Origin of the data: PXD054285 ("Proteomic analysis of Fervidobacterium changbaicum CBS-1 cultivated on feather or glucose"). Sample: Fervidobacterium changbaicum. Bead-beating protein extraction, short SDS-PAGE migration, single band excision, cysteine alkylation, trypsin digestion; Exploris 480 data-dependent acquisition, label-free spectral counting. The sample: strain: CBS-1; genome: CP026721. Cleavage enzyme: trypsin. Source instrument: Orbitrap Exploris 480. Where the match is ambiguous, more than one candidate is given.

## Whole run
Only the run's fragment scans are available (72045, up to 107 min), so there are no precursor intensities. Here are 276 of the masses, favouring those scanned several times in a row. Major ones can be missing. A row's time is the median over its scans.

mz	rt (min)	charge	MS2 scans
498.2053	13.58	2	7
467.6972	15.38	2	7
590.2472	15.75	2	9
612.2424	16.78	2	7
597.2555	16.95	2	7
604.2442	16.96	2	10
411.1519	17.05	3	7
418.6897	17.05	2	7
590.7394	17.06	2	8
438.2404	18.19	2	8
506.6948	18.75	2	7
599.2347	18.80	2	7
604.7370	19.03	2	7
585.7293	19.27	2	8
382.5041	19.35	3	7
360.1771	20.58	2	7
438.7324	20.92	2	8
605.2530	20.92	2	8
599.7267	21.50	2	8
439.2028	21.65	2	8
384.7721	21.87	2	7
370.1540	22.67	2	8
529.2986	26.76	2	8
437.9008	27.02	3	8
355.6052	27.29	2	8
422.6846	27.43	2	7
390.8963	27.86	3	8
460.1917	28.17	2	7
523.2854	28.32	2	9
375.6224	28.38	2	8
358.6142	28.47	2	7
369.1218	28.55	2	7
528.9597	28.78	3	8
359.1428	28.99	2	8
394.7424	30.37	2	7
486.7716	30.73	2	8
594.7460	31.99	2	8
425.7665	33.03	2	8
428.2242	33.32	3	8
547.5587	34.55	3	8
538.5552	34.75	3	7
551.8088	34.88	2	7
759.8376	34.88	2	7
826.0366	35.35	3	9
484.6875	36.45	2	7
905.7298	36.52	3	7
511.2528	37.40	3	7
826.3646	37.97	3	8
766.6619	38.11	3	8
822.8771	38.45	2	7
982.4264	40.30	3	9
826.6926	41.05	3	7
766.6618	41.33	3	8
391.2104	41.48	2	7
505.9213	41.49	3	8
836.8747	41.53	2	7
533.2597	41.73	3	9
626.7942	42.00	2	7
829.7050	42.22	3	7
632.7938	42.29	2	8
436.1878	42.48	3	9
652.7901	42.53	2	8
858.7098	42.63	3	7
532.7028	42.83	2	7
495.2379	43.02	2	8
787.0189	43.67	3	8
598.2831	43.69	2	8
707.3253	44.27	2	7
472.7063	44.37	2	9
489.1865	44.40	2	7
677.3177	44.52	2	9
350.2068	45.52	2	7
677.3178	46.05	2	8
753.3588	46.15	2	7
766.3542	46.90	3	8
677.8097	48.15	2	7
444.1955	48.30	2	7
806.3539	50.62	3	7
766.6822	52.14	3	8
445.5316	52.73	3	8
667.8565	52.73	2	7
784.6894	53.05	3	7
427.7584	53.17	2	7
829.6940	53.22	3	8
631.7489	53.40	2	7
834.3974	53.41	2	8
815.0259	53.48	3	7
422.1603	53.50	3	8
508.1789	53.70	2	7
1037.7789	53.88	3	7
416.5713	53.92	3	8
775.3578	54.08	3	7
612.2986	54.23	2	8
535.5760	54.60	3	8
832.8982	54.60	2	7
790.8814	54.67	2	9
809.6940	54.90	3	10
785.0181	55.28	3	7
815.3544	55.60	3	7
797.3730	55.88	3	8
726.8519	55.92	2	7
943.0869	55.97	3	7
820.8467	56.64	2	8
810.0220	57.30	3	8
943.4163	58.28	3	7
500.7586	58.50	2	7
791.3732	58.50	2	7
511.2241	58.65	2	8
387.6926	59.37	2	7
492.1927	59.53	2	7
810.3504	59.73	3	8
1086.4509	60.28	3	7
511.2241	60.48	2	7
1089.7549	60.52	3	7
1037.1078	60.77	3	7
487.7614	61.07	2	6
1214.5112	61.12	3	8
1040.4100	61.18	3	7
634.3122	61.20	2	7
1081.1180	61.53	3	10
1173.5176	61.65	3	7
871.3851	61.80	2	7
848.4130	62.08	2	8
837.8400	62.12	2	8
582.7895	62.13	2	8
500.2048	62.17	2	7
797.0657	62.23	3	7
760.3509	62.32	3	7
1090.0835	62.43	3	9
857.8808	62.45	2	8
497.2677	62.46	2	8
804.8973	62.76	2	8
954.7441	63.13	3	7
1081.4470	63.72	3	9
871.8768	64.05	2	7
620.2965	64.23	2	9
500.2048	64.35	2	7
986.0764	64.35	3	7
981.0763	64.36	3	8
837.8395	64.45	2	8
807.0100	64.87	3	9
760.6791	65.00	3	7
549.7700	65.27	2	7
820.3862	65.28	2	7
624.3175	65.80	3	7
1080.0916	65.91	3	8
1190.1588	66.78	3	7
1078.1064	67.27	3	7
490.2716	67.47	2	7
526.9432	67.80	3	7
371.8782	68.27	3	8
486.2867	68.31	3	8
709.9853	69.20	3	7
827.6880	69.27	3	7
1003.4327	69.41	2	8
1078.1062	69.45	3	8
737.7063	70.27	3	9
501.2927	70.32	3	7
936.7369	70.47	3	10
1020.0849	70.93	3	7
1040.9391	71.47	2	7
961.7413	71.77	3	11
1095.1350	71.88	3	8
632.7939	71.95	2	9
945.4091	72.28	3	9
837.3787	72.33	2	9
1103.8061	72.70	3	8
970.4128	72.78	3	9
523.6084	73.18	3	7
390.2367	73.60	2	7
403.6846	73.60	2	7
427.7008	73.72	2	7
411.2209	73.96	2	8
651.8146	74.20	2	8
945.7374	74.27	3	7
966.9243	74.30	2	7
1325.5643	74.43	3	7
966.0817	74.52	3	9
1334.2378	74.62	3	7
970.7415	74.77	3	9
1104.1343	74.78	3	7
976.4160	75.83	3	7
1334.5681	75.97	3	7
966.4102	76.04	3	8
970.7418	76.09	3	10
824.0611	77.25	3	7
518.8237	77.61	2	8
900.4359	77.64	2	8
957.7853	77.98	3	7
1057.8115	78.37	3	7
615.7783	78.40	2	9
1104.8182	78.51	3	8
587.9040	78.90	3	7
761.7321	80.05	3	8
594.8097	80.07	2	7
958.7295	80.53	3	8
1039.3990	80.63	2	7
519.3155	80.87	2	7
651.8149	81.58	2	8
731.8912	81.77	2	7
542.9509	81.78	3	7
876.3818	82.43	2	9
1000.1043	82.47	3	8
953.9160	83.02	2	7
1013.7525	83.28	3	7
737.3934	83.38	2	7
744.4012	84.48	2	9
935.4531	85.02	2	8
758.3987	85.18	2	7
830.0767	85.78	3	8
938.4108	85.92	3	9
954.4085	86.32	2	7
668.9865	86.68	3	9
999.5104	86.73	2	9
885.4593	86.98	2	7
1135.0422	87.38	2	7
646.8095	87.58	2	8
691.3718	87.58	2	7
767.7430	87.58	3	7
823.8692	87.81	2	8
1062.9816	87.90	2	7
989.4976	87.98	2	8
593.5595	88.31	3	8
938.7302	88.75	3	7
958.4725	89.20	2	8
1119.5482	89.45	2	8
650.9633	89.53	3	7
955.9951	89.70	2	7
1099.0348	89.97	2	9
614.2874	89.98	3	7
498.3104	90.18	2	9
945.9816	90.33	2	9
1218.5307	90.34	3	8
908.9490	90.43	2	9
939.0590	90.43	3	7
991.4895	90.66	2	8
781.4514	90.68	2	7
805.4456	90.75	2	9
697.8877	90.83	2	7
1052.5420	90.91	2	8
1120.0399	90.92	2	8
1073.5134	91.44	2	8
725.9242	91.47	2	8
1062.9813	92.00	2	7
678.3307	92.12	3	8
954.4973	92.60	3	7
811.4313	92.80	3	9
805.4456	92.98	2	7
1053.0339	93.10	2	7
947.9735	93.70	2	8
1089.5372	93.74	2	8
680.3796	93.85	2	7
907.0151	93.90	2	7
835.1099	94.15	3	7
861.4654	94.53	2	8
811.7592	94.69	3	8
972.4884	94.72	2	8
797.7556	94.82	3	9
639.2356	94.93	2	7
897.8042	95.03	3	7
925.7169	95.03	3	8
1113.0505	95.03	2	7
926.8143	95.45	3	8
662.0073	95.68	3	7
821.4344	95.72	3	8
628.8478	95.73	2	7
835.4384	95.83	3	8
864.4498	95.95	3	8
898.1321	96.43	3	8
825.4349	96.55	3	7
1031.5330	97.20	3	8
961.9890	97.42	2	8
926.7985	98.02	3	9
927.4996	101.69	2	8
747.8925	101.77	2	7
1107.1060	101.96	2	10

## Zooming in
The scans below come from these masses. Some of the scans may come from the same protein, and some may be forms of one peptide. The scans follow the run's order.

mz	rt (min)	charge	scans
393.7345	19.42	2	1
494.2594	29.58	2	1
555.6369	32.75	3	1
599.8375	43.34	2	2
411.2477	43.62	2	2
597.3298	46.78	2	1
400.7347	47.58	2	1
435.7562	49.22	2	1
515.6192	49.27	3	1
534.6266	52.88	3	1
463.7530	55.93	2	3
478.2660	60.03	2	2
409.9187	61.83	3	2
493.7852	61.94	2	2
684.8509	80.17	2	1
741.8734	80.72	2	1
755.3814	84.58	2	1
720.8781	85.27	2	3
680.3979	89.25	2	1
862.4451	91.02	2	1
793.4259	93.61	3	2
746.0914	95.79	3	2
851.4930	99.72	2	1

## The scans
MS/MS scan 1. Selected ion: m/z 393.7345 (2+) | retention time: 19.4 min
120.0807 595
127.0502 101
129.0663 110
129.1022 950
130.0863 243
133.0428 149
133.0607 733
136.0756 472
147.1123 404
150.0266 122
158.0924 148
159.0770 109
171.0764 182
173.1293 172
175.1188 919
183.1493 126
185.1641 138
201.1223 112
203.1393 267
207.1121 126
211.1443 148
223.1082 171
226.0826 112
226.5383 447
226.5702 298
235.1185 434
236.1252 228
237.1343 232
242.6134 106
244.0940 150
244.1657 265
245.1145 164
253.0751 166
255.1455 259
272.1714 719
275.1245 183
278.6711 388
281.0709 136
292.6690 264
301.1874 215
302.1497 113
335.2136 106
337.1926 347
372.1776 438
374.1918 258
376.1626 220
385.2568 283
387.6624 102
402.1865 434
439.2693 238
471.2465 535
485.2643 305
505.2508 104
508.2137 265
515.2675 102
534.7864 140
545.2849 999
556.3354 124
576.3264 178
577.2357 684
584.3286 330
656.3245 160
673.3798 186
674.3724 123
Fragment assignments: nothing assigned
Top candidate: unidentified

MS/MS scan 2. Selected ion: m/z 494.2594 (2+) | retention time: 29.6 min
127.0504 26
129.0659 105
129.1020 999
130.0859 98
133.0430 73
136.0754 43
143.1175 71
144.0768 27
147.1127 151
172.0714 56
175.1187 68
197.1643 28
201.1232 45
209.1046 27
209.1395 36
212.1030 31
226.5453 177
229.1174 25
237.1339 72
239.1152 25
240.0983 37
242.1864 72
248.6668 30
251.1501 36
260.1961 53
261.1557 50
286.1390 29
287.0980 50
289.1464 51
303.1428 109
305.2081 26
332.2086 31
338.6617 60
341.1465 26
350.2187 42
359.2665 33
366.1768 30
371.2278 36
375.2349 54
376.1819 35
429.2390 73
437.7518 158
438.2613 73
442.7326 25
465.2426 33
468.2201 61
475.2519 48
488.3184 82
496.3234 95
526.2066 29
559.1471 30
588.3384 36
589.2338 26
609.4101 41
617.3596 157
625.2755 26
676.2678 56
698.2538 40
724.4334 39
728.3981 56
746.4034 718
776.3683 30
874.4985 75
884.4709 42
Fragment assignments: y1 147.1127, y2 261.1557, y3 376.1819, y4 475.2519, y5 588.3384, b2 172.0714, b3 287.0980, y1-H2O 129.1020, y1-NH3 130.0859, a2 144.0768
Top candidate: NGDILVDNK
Certainty: 0.90
Protein: FecR family protein (CBS1_06385, A0ABX5QSA4)

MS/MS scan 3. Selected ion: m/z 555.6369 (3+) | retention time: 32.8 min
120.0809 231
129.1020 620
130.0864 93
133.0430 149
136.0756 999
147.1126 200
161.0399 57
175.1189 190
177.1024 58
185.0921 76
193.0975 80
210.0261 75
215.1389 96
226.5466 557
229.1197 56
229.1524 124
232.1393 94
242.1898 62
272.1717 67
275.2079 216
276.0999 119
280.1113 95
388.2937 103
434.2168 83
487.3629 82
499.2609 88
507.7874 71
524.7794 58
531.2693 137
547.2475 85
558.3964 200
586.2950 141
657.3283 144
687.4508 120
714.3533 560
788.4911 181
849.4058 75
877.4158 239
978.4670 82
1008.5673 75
Fragment assignments: y1 147.1126, y2 275.2079, y3 388.2937, y4 487.3629, y5 558.3964, y6 687.4508, y7 788.4911, y9 1008.5673, b4 499.2609, b5 586.2950, b6 657.3283, b7 714.3533, b8 877.4158, b9 978.4670, y1-H2O 129.1020, y1-NH3 130.0864, int(LD) 229.1197, imm. Y 136.0756
Top candidate: NRLDSAGYTEAVIKK
Certainty: 0.99
Protein: Protein translocase subunit SecD (secD, A0ABX5QSF9)

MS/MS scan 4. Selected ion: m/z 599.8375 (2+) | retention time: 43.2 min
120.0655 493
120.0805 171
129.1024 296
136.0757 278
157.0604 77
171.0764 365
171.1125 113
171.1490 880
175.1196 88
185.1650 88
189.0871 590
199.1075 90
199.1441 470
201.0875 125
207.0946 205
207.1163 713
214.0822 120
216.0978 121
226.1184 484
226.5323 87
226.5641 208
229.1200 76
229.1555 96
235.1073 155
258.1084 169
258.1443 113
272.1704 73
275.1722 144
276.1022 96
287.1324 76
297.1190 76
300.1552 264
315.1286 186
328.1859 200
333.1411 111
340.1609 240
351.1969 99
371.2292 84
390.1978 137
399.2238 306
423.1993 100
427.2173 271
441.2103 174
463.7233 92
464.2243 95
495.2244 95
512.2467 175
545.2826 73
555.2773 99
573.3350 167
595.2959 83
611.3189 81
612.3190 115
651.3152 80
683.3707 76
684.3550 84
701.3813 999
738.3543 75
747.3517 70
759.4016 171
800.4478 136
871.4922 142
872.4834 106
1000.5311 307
Fragment assignments: y2 275.1722, y3 390.1978, y6 701.3813, y6²⁺ 351.1969, y7 800.4478, y8 871.4922, y9 1000.5311, b2 199.1441, b3 328.1859, b4 399.2238, y1-H2O 129.1024, y2-NH3 258.1443, y6-H2O 683.3707, y6-NH3 684.3550, a2 171.1490, a4 371.2292, int(VEA) 300.1552, int(PTID) 427.2173, int(PTIDQ) 555.2773
Top candidate: VVEAVPTIDQK
Certainty: 0.99
Protein: Protein translocase subunit SecD (secD, A0ABX5QSF9)

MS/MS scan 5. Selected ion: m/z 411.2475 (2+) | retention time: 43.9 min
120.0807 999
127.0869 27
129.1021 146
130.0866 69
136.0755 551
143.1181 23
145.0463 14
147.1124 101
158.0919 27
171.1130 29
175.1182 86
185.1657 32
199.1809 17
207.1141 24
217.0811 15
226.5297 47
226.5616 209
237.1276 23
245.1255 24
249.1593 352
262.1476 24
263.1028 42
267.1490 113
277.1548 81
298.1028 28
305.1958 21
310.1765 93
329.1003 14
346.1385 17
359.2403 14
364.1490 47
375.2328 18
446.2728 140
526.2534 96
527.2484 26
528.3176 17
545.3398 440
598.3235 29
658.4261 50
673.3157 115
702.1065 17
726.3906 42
Fragment assignments: y1 175.1182, y2 262.1476, y3 375.2328, y4 446.2728, y5 545.3398, y6 658.4261, b2 277.1548, y1-NH3 158.0919, y2-NH3 245.1255, y5-NH3 528.3176, a2 249.1593, int(VA-CO) 143.1181, int(VA) 171.1130, imm. Y 136.0755
Top candidate: YIVAISR
Certainty: 0.99

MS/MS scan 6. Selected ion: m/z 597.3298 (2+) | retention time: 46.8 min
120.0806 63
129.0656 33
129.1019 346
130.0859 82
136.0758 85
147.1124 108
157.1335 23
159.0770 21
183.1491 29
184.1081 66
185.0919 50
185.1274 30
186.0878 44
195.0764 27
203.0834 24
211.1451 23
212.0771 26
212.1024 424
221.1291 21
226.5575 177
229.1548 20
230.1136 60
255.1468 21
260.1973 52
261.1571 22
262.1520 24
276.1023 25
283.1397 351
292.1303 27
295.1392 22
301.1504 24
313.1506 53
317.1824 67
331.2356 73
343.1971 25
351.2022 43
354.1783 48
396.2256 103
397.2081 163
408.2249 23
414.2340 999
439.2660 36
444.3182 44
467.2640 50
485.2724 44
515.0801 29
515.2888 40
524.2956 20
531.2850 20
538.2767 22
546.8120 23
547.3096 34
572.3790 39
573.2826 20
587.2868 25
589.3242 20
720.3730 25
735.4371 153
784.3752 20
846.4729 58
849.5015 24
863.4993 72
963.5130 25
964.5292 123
Fragment assignments: y1 147.1124, y2 260.1973, y3 331.2356, y4 444.3182, y5 572.3790, y6 735.4371, y7 863.4993, y8 964.5292, b2 129.0656, b3 230.1136, y1-H2O 129.1019, y1-NH3 130.0859, y7-NH3 846.4729, y9-H2O²⁺ 524.2956, b3-H2O 212.1024, b4-H2O 313.1506, imm. Y 136.0758
Top candidate: AGTTQYQLALK
Certainty: 0.99
Protein: Protein translocase subunit SecD (secD, A0ABX5QSF9)

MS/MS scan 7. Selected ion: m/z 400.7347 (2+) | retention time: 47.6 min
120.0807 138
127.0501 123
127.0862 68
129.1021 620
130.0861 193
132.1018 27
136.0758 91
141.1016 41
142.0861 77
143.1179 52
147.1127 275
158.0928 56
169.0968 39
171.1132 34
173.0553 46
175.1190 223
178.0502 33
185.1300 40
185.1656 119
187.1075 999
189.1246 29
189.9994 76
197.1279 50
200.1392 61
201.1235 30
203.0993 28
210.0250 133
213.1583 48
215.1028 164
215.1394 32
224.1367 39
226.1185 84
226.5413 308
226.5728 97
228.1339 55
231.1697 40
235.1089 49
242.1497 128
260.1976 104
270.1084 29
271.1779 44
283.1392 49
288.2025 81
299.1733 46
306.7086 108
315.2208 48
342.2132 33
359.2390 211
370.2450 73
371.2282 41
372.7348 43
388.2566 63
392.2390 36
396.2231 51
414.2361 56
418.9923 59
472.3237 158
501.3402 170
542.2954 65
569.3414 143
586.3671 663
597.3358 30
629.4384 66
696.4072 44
Fragment assignments: y1 175.1190, y2 288.2025, y3 359.2390, y4 472.3237, y5 586.3671, b2 215.1028, y1-NH3 158.0928, y2-NH3 271.1779, y3-NH3 342.2132, y5-NH3 569.3414, a2 187.1075, int(NLA) 299.1733
Top candidate: DVNLALR
Certainty: 0.99
Protein: Protein translocase subunit SecD (secD, A0ABX5QSF9)

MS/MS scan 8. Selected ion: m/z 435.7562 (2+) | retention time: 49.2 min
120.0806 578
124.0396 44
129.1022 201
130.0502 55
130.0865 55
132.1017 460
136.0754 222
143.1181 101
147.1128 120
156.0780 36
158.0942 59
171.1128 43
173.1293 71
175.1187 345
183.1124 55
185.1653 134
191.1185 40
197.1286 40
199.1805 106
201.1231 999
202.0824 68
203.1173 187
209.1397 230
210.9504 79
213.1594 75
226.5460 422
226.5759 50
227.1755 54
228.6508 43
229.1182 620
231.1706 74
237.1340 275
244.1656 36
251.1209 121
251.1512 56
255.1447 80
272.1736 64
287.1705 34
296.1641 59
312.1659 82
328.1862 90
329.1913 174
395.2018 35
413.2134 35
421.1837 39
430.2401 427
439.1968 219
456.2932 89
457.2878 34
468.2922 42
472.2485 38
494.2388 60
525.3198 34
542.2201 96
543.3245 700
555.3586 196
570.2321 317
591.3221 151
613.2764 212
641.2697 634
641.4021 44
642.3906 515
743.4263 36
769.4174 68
Fragment assignments: y1 175.1187, y2 272.1736, y3 329.1913, y4 430.2401, y5 543.3245, y6 642.3906, b2 229.1182, b3 328.1862, y1-NH3 158.0942, y2-NH3 255.1447, y3-NH3 312.1659, y4-NH3 413.2134, a2 201.1231
Top candidate: DLVLTGPR
Certainty: 0.99
Protein: Protein translocase subunit SecD (secD, A0ABX5QSF9)

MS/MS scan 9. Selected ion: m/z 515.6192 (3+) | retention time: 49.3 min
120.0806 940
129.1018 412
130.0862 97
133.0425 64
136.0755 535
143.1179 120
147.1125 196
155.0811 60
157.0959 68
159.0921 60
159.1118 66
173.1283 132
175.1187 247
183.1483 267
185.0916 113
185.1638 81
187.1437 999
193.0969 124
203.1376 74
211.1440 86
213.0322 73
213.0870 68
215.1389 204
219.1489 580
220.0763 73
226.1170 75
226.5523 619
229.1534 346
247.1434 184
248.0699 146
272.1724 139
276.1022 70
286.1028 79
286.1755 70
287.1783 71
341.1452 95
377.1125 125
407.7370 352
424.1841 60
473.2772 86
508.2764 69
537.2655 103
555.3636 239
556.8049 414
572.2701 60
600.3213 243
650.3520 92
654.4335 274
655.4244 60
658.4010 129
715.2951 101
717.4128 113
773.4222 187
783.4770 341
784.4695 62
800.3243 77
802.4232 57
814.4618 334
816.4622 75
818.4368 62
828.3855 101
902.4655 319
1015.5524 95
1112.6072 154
Fragment assignments: y1 175.1187, y4 473.2772, y6 658.4010, y7 773.4222, y8 902.4655, y9 1015.5524, y9²⁺ 508.2764, y10 1112.6072, y10²⁺ 556.8049, y11²⁺ 600.3213, b2 247.1434, a2 219.1489, int(VVS) 286.1755, imm. F 120.0806
Top candidate: FVVSPIEDGKGQIR
Certainty: 0.99
Protein: Protein translocase subunit SecD (secD, A0ABX5QSF9)

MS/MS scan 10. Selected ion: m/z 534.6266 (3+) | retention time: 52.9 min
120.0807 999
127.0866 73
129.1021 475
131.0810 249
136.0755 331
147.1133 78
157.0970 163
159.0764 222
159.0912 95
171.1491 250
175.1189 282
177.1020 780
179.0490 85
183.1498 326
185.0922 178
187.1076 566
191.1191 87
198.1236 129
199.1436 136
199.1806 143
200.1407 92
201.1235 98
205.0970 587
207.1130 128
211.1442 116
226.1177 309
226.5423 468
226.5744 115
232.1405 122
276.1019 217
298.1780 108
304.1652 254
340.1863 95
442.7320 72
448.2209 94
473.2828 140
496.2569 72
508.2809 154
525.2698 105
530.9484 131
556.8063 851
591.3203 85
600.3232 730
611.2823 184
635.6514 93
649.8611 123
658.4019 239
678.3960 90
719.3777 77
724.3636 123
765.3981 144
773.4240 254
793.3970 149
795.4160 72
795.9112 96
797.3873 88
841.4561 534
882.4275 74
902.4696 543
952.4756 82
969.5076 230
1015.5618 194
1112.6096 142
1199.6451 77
Relative to scan 9, the neutral mass is about 57.02 Da heavier. The peaks in common include that scan's y6, y7, y8, y9, y9²⁺, y10, y10²⁺ and y11²⁺. Shifted by that mass: scan 9's b2 to 304.1652 (b3 here).
Fragment assignments: y1 175.1189, y4 473.2828, y6 658.4019, y7 773.4240, y8 902.4696, y9 1015.5618, y9²⁺ 508.2809, y10 1112.6096, y10²⁺ 556.8063, y11 1199.6451, y11²⁺ 600.3232, y12²⁺ 649.8611, b2 205.0970, b3 304.1652, y8-H2O²⁺ 442.7320, y11-H2O²⁺ 591.3203, a2 177.1020, int(SP-CO) 157.0970, int(VV-CO) 171.1491, int(PI-CO) 183.1498, int(SP) 185.0922, int(VS) 187.1076, int(VV) 199.1436, int(PI) 211.1442, int(SPI) 298.1780, int(PIE) 340.1863, imm. F 120.0807
Top candidate: GFVVSPIEDGKGQIR
Certainty: 0.99
Protein: Protein translocase subunit SecD (secD, A0ABX5QSF9)

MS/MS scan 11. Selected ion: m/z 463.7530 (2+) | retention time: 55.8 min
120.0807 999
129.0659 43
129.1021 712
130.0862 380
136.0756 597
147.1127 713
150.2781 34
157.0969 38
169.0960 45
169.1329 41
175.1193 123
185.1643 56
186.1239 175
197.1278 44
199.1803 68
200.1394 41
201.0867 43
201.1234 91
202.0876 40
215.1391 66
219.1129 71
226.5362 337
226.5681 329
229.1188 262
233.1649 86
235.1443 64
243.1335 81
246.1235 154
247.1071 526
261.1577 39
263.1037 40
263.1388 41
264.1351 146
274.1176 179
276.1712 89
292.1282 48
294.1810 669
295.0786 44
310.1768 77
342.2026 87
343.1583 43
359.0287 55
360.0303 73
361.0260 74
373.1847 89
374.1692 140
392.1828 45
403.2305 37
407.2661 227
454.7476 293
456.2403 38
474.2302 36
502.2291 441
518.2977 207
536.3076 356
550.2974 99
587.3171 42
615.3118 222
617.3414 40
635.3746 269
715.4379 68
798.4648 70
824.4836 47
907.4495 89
Fragment assignments: y1 147.1127, y2 294.1810, y3 407.2661, y4 536.3076, y5 635.3746, b2 292.1282, y1-H2O 129.1021, y1-NH3 130.0862, y2-H2O 276.1712, y4-H2O 518.2977, b2-H2O 274.1176, b3-H2O 373.1847, b3-NH3 374.1692, b4-H2O 502.2291, b5-H2O 615.3118, a2 264.1351, prec-H2O²⁺ 454.7476, int(VE-CO) 201.1234, int(EI-CO) 215.1391, int(VE) 229.1188, int(IF-CO) 233.1649, int(YV-CO) 235.1443, int(EI) 243.1335, int(IF) 261.1577, int(YV) 263.1388, int(VEI) 342.2026, int(YVE) 392.1828, imm. F 120.0807, imm. Y 136.0756
Top candidate: QYVEIFK
Certainty: 0.95
Protein: Protein translocase subunit SecD (secD, A0ABX5QSF9)

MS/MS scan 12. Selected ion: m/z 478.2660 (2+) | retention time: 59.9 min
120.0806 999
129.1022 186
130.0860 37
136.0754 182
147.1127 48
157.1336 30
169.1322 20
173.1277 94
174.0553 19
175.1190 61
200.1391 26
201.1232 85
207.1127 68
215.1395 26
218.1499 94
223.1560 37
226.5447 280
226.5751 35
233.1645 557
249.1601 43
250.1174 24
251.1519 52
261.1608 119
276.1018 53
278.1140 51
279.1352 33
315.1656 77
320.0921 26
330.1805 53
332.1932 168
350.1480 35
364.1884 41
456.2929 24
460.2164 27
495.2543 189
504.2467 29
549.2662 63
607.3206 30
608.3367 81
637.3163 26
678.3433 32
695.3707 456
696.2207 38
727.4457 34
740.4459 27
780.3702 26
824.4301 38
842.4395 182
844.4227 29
Fragment assignments: y1 147.1127, y2 218.1499, y3 332.1932, y4 495.2543, y5 608.3367, y6 695.3707, y7 842.4395, b2 261.1608, y1-H2O 129.1022, y1-NH3 130.0860, y2-H2O 200.1391, y2-NH3 201.1232, y3-NH3 315.1656, y6-NH3 678.3433, y7-H2O 824.4301, b3-H2O 330.1805, a2 233.1645, int(YN-CO) 250.1174, int(YN) 278.1140, int(SLY) 364.1884, imm. F 120.0806, imm. Y 136.0754
Top candidate: LFSLYNAK
Certainty: 0.99
Protein: FecR family protein (CBS1_06385, A0ABX5QSA4)

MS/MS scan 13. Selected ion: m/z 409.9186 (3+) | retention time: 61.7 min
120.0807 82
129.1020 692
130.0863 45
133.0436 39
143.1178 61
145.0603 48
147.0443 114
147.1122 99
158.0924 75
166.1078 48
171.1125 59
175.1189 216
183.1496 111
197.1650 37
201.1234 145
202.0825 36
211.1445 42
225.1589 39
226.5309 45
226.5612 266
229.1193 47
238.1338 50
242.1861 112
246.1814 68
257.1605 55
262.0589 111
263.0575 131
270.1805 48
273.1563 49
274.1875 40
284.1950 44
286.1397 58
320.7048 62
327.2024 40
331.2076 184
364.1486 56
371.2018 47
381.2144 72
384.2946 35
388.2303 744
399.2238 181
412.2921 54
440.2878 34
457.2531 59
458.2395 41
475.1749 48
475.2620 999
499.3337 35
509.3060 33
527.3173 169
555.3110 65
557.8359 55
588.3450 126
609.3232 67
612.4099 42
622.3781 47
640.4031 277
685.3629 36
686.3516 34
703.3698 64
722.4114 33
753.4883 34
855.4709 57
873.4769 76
Fragment assignments: y1 175.1189, y2 274.1875, y3 331.2076, y3²⁺ 166.1078, y4 388.2303, y5 475.2620, y5²⁺ 238.1338, y6 588.3450, y7 703.3698, y9 873.4769, y11²⁺ 557.8359, b2 242.1861, b4 412.2921, b6 640.4031, b6²⁺ 320.7048, b7 753.4883, b11²⁺ 527.3173, y1-NH3 158.0924, y2-NH3 257.1605, y4-NH3 371.2018, y5-H2O 457.2531, y5-NH3 458.2395, y7-H2O 685.3629, y7-NH3 686.3516, y9-H2O 855.4709, b2-NH3 225.1589, a4 384.2946, a6 612.4099, int(LG-CO) 143.1178, int(SG) 145.0603, int(LG) 171.1125, int(LS) 201.1234, int(SGG) 202.0825, int(LD) 229.1193, int(LGL) 284.1950, int(GLD) 286.1397, int(LGLD) 399.2238
Top candidate: IKLGLDLSGGVR
Certainty: 0.99
Protein: Protein translocase subunit SecD (secD, A0ABX5QSF9)

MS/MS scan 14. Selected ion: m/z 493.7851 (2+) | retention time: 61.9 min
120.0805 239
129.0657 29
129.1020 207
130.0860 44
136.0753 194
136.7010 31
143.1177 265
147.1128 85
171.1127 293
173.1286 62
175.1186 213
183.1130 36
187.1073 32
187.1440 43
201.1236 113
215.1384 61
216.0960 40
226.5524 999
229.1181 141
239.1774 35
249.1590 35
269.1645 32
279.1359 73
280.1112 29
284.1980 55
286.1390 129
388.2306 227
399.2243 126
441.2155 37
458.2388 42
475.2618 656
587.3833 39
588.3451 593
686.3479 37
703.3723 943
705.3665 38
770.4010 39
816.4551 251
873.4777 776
Relative to scan 13, the neutral mass is about 241.18 Da lighter. The peaks in common include scan 13's y1, y4, y5, y6, y7 and y9. Shifted by that mass: scan 13's b4 to 171.1127 (b2 here), b6 to 399.2243 (b4 here).
Fragment assignments: y1 175.1186, y4 388.2306, y5 475.2618, y6 588.3451, y7 703.3723, y8 816.4551, y9 873.4777, b2 171.1127, b3 284.1980, b4 399.2243, y5-NH3 458.2388, y7-NH3 686.3479, a2 143.1177, int(LS-CO) 173.1286, int(LS-H2O) 183.1130, int(LS) 201.1236, int(LD) 229.1181, int(GLD) 286.1390
Top candidate: LGLDLSGGVR
Certainty: 0.99
Protein: Protein translocase subunit SecD (secD, A0ABX5QSF9)

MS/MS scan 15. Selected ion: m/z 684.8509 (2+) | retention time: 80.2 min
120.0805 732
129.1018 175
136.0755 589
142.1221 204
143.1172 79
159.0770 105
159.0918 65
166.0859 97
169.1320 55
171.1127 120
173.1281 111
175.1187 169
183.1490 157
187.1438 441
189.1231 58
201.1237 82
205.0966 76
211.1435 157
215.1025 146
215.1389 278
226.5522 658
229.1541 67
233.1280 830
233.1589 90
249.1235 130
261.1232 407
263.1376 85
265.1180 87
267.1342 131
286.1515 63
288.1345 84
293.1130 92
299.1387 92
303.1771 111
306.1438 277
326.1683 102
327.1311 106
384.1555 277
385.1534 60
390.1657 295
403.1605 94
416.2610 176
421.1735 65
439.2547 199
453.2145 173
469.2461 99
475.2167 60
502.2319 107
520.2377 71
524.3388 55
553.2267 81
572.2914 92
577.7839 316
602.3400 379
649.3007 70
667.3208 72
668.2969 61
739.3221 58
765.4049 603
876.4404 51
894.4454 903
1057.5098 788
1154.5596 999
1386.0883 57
Fragment assignments: y1 175.1187, y2 303.1771, y3 416.2610, y4 602.3400, y5 765.4049, y6 894.4454, y7 1057.5098, y8 1154.5596, y8²⁺ 577.7839, b2 215.1389, y2-NH3 286.1515, y6-H2O 876.4404, a2 187.1438, int(PY-CO) 233.1280, int(PY) 261.1232, int(YE-CO) 265.1180, int(YE) 293.1130, int(PYE) 390.1657, int(PYEY) 553.2267, imm. Y 136.0755, imm. W 159.0918
Top candidate: ITPYEYWLQR
Certainty: 0.99
Protein: FecR family protein (CBS1_06385, A0ABX5QSA4)

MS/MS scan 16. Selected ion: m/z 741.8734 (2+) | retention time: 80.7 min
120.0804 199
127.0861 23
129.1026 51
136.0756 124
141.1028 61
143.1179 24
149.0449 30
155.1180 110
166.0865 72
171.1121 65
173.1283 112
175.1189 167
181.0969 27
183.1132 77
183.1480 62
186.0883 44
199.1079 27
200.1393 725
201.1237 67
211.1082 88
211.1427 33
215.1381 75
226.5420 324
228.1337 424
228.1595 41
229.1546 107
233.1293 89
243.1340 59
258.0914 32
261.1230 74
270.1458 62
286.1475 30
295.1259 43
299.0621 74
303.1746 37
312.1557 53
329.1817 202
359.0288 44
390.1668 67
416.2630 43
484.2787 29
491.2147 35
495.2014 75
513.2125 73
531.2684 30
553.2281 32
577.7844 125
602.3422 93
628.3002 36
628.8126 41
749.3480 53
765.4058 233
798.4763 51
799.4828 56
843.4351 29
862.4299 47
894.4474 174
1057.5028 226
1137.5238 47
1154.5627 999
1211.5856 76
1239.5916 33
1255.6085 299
Relative to scan 15, this peptide measures about 114.04 Da heavier. The peaks in common include scan 15's y2, y3, y4, y5, y6, y7, y8 and y8²⁺. Moved by the same mass: that scan's b2 to 329.1817 (b3 here).
Fragment assignments: y1 175.1189, y2 303.1746, y3 416.2630, y4 602.3422, y5 765.4058, y6 894.4474, y7 1057.5028, y8 1154.5627, y8²⁺ 577.7844, y9 1255.6085, b2 228.1337, b3 329.1817, y2-NH3 286.1475, y8-NH3 1137.5238, b2-NH3 211.1082, b3-NH3 312.1557, a2 200.1393, int(TP-CO) 171.1121, int(TP-H2O) 181.0969, int(TP) 199.1079, int(IT) 215.1381, int(PY-CO) 233.1293, int(PY) 261.1230, int(PYE) 390.1668, int(TPYE) 491.2147, int(PYEY) 553.2281, imm. Y 136.0756
Top candidate: NITPYEYWLQR
Certainty: 0.99
Protein: FecR family protein (CBS1_06385, A0ABX5QSA4)

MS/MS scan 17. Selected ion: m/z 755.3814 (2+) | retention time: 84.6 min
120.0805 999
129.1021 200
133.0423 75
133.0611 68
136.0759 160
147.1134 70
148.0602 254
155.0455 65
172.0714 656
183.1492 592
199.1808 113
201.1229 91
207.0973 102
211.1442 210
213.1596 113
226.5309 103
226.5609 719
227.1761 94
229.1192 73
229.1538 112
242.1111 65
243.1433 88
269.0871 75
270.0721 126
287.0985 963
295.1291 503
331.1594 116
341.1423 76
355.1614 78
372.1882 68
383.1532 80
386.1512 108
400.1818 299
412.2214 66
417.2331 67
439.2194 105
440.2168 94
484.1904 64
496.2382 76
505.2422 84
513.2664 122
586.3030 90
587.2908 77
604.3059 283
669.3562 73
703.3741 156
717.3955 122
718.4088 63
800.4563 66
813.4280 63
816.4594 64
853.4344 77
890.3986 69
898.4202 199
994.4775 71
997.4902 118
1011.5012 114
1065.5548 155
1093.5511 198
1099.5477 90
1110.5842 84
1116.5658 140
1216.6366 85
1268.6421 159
Against scan 2, the neutral mass is about 522.24 Da heavier. Recurring here: that scan's b2 and b3. Shifted by that mass: scan 2's y1 to 669.3562 (y5 here), y4 to 997.4902 (y8 here), y5 to 1110.5842 (y9 here).
Fragment assignments: y1 148.0602, y2 295.1291, y5 669.3562, y8 997.4902, y9 1110.5842, b2 172.0714, b3 287.0985, b4 400.1818, b5 513.2664, b10 1116.5658, y9-NH3 1093.5511, b2-NH3 155.0455, b3-H2O 269.0871, b3-NH3 270.0721, b4-NH3 383.1532, b5-NH3 496.2382, b10-NH3 1099.5477, a4 372.1882, int(IL-CO) 199.1808, int(DI-CO) 201.1229, int(LV) 213.1596, int(IL) 227.1761, int(DI) 229.1192, int(NK) 243.1433, int(DNKF) 505.2422, imm. F 120.0805
Top candidate: NGDILVDNKFVFE
Certainty: 0.99
Protein: FecR family protein (CBS1_06385, A0ABX5QSA4)

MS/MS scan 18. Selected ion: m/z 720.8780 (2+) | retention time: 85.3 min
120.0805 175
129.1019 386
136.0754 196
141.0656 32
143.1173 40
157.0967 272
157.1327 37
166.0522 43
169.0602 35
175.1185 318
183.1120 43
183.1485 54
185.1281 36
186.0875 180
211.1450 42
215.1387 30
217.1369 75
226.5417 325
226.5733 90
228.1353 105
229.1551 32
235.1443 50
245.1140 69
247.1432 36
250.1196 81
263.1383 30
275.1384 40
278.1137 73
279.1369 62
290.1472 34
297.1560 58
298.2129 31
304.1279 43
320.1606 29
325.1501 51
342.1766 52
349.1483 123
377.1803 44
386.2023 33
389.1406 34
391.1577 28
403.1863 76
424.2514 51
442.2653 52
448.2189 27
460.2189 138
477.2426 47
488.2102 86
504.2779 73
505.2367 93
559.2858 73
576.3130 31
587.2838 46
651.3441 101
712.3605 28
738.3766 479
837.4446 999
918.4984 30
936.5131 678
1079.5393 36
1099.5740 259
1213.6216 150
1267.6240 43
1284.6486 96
Fragment assignments: y1 175.1185, y2 290.1472, y4 504.2779, y5 651.3441, y6 738.3766, y7 837.4446, y8 936.5131, y9 1099.5740, y10 1213.6216, y11 1284.6486, b2 157.0967, b3 228.1353, b4 342.1766, b5 505.2367, y3-NH3 386.2023, y8-H2O 918.4984, y11-NH3 1267.6240, b4-NH3 325.1501, b5-NH3 488.2102, b6-NH3 587.2838, a2 129.1019, a5 477.2426, prec-NH3²⁺ 712.3605, int(AN) 186.0875, int(TL) 215.1387, int(YV-CO) 235.1443, int(NY-CO) 250.1196, int(YV) 263.1383, int(NY) 278.1137, int(ANY) 349.1483, int(NYV) 377.1803, int(VANY) 448.2189, imm. F 120.0805, imm. Y 136.0754
Top candidate: GVANYVVSFTLDR
Certainty: 0.99
Protein: Protein translocase subunit SecD (secD, A0ABX5QSF9)

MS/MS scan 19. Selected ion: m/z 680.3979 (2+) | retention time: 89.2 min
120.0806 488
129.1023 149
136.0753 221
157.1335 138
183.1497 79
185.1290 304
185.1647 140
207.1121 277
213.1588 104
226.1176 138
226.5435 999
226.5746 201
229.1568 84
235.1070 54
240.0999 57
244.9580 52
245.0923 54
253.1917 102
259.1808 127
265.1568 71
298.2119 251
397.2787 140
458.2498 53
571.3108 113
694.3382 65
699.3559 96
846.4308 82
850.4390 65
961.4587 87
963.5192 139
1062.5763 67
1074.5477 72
Fragment assignments: y2 265.1568, y7 850.4390, y8 963.5192, y9 1062.5763, b2 185.1290, b3 298.2119, b4 397.2787, a2 157.1335, imm. F 120.0806
Top candidate: LAIVLDDKVQFV
Certainty: 0.90
Protein: Protein translocase subunit SecD (secD, A0ABX5QSF9)

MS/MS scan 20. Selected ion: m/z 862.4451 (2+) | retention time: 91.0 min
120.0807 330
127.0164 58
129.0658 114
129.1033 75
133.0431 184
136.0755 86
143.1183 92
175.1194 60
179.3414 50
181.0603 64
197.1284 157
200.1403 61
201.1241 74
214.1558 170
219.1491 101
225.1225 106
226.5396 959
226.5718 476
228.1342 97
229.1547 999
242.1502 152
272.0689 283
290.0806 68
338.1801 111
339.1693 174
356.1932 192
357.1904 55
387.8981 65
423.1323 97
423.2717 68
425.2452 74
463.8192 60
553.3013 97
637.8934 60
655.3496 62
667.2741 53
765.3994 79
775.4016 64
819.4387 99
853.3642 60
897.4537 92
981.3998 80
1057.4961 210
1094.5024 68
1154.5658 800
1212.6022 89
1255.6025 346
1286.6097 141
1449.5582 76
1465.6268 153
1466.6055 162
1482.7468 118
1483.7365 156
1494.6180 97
Relative to scan 16, the neutral mass is about 241.14 Da heavier. Shared peaks include scan 16's y1, y5, y7, y8 and y9.
Fragment assignments: y1 175.1194, y5 765.3994, y7 1057.4961, y8 1154.5658, y9 1255.6025, y11 1482.7468, b2 242.1502, b3 356.1932, b2-NH3 225.1225, b3-H2O 338.1801, b3-NH3 339.1693, b5-NH3 553.3013, a2 214.1558, imm. Y 136.0755
Top candidate: QLNITPYEYWLQR
Certainty: 0.99
Protein: FecR family protein (CBS1_06385, A0ABX5QSA4)

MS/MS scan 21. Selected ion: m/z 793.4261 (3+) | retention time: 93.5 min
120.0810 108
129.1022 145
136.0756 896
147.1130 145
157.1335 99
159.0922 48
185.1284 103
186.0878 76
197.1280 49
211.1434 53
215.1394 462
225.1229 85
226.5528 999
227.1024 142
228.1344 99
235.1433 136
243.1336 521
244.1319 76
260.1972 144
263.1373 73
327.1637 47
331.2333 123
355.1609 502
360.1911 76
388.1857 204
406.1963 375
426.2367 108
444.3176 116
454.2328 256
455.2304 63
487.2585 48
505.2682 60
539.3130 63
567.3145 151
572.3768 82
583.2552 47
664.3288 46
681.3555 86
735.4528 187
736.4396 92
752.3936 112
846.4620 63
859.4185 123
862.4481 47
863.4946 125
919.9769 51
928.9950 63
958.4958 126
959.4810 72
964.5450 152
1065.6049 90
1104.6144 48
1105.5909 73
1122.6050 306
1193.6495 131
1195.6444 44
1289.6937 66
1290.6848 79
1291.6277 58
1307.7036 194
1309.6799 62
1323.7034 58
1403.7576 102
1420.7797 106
Against scan 6, the neutral mass is about 1184.61 Da heavier. Shared peaks include scan 6's y1, y2, y3, y4, y5, y7 and y8.
Fragment assignments: y1 147.1130, y2 260.1972, y3 331.2333, y4 444.3176, y5 572.3768, y7 863.4946, y8 964.5450, y9 1065.6049, y10 1122.6050, y11 1193.6495, y12 1307.7036, y13 1420.7797, b2 243.1336, b3 406.1963, b4 505.2682, b7 859.4185, b8 958.4958, y1-H2O 129.1022, y7-NH3 846.4620, y10-H2O 1104.6144, y10-NH3 1105.5909, y12-H2O 1289.6937, y13-NH3 1403.7576, y17-NH3²⁺ 928.9950, b2-H2O 225.1229, b3-H2O 388.1857, b4-H2O 487.2585, a2 215.1394, int(LA-CO) 157.1335, int(LA) 185.1284, int(NA) 186.0878, int(VP) 197.1280, int(PE) 227.1024, int(QV) 228.1344, int(YV-CO) 235.1433, int(YV) 263.1373, int(PEQ) 355.1609, int(YVP) 360.1911, int(VPEQ) 454.2328, int(PEQVL) 567.3145, int(PEQVLN) 681.3555, imm. Y 136.0756
Top candidate: ELYVPEQVLNAGTTQYQLALK
Certainty: 0.99
Protein: Protein translocase subunit SecD (secD, A0ABX5QSF9)

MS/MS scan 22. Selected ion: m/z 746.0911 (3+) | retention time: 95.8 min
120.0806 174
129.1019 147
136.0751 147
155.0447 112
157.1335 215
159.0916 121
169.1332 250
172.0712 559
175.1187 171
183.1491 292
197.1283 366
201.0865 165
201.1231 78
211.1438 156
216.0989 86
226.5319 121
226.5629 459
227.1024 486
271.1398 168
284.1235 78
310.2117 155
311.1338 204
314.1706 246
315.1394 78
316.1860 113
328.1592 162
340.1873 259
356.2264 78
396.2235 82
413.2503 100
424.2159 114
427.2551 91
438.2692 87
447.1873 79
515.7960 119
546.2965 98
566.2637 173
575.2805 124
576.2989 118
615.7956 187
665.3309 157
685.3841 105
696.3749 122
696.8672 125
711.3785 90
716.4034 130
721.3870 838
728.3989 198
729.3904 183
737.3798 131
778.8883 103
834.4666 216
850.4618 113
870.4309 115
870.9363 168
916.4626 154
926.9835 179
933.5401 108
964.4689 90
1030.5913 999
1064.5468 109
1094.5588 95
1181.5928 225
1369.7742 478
Fragment assignments: y3 438.2692, y6 721.3870, y7 834.4666, y8 933.5401, y9 1030.5913, y9²⁺ 515.7960, y12 1369.7742, y12²⁺ 685.3841, b2 172.0712, b3 271.1398, b4 328.1592, y1-H2O 129.1019, b2-NH3 155.0447, b4-NH3 311.1338, b5-NH3 424.2159, b8-NH3 737.3798, b9-NH3 850.4618, int(PAD) 284.1235, int(IPV) 310.2117, int(IAE) 314.1706, int(LPE) 340.1873, int(IAEI) 427.2551, int(PADY) 447.1873, int(PADYK) 575.2805, imm. Y 136.0751
Top candidate: GNVGIAEILPEIPVIPADYKK
Certainty: 0.90
Protein: FecR family protein (CBS1_06385, A0ABX5QSA4)

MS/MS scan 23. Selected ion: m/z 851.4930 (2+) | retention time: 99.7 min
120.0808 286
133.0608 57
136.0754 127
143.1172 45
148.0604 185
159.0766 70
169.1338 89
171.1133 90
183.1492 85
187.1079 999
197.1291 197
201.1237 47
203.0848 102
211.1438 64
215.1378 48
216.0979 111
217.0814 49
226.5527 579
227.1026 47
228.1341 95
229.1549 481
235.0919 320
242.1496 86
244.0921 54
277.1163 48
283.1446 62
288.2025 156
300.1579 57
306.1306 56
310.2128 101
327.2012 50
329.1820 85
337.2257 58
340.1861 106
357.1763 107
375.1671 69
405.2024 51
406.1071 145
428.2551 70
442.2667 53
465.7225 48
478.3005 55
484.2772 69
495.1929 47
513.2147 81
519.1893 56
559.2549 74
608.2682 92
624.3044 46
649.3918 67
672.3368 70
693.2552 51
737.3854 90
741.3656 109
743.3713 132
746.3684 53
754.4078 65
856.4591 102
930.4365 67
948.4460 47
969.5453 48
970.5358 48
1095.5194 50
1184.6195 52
Fragment assignments: y2 187.1079, b8 754.4078, b7-NH3 624.3044, b8-NH3 737.3854
Top candidate: GNVGIAEILPEIPVIPA
Certainty: 0.50
Protein: FecR family protein (CBS1_06385, A0ABX5QSA4), if the peptide is right

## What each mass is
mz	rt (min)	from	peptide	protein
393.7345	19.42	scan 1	unassigned	-
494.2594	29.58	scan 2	NGDILVDNK	FecR family protein (A0ABX5QSA4)
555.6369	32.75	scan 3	NRLDSAGYTEAVIKK	secD
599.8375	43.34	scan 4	VVEAVPTIDQK	secD
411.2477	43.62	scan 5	YIVAISR	-
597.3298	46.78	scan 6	AGTTQYQLALK	secD
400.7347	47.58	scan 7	DVNLALR	secD
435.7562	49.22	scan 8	DLVLTGPR	secD
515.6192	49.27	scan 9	FVVSPIEDGKGQIR	secD
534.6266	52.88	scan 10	GFVVSPIEDGKGQIR	secD
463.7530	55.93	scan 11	QYVEIFK	secD
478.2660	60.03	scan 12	LFSLYNAK	FecR family protein (A0ABX5QSA4)
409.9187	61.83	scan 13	IKLGLDLSGGVR	secD
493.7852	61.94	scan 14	LGLDLSGGVR	secD
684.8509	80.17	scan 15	ITPYEYWLQR	FecR family protein (A0ABX5QSA4)
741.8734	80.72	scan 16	NITPYEYWLQR	FecR family protein (A0ABX5QSA4)
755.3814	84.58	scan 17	NGDILVDNKFVFE	FecR family protein (A0ABX5QSA4)
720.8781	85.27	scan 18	GVANYVVSFTLDR	secD
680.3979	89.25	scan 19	LAIVLDDKVQFV	secD
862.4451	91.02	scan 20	QLNITPYEYWLQR	FecR family protein (A0ABX5QSA4)
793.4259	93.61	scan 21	ELYVPEQVLNAGTTQYQLALK	secD
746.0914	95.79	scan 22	GNVGIAEILPEIPVIPADYKK	FecR family protein (A0ABX5QSA4)
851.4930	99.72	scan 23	GNVGIAEILPEIPVIPA (only a guess)	FecR family protein (A0ABX5QSA4), if the peptide is right

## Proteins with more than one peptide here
- Scans 2, 12, 15, 16, 17, 20 and 22: 7 peptides of FecR family protein (CBS1_06385, A0ABX5QSA4). These scans cover residues 224-236, 274-286, 331-351 and 409-416 of its 439 residues. Scan 23 may belong here too.
- Scans 3, 4, 6, 7, 8, 9, 10, 11, 13, 14, 18, 19 and 21: 13 peptides of Protein translocase subunit SecD (secD, A0ABX5QSF9). These scans cover residues 40-51, 78-92, 143-149, 175-213, 218-238 and 241-267 of its 474 residues.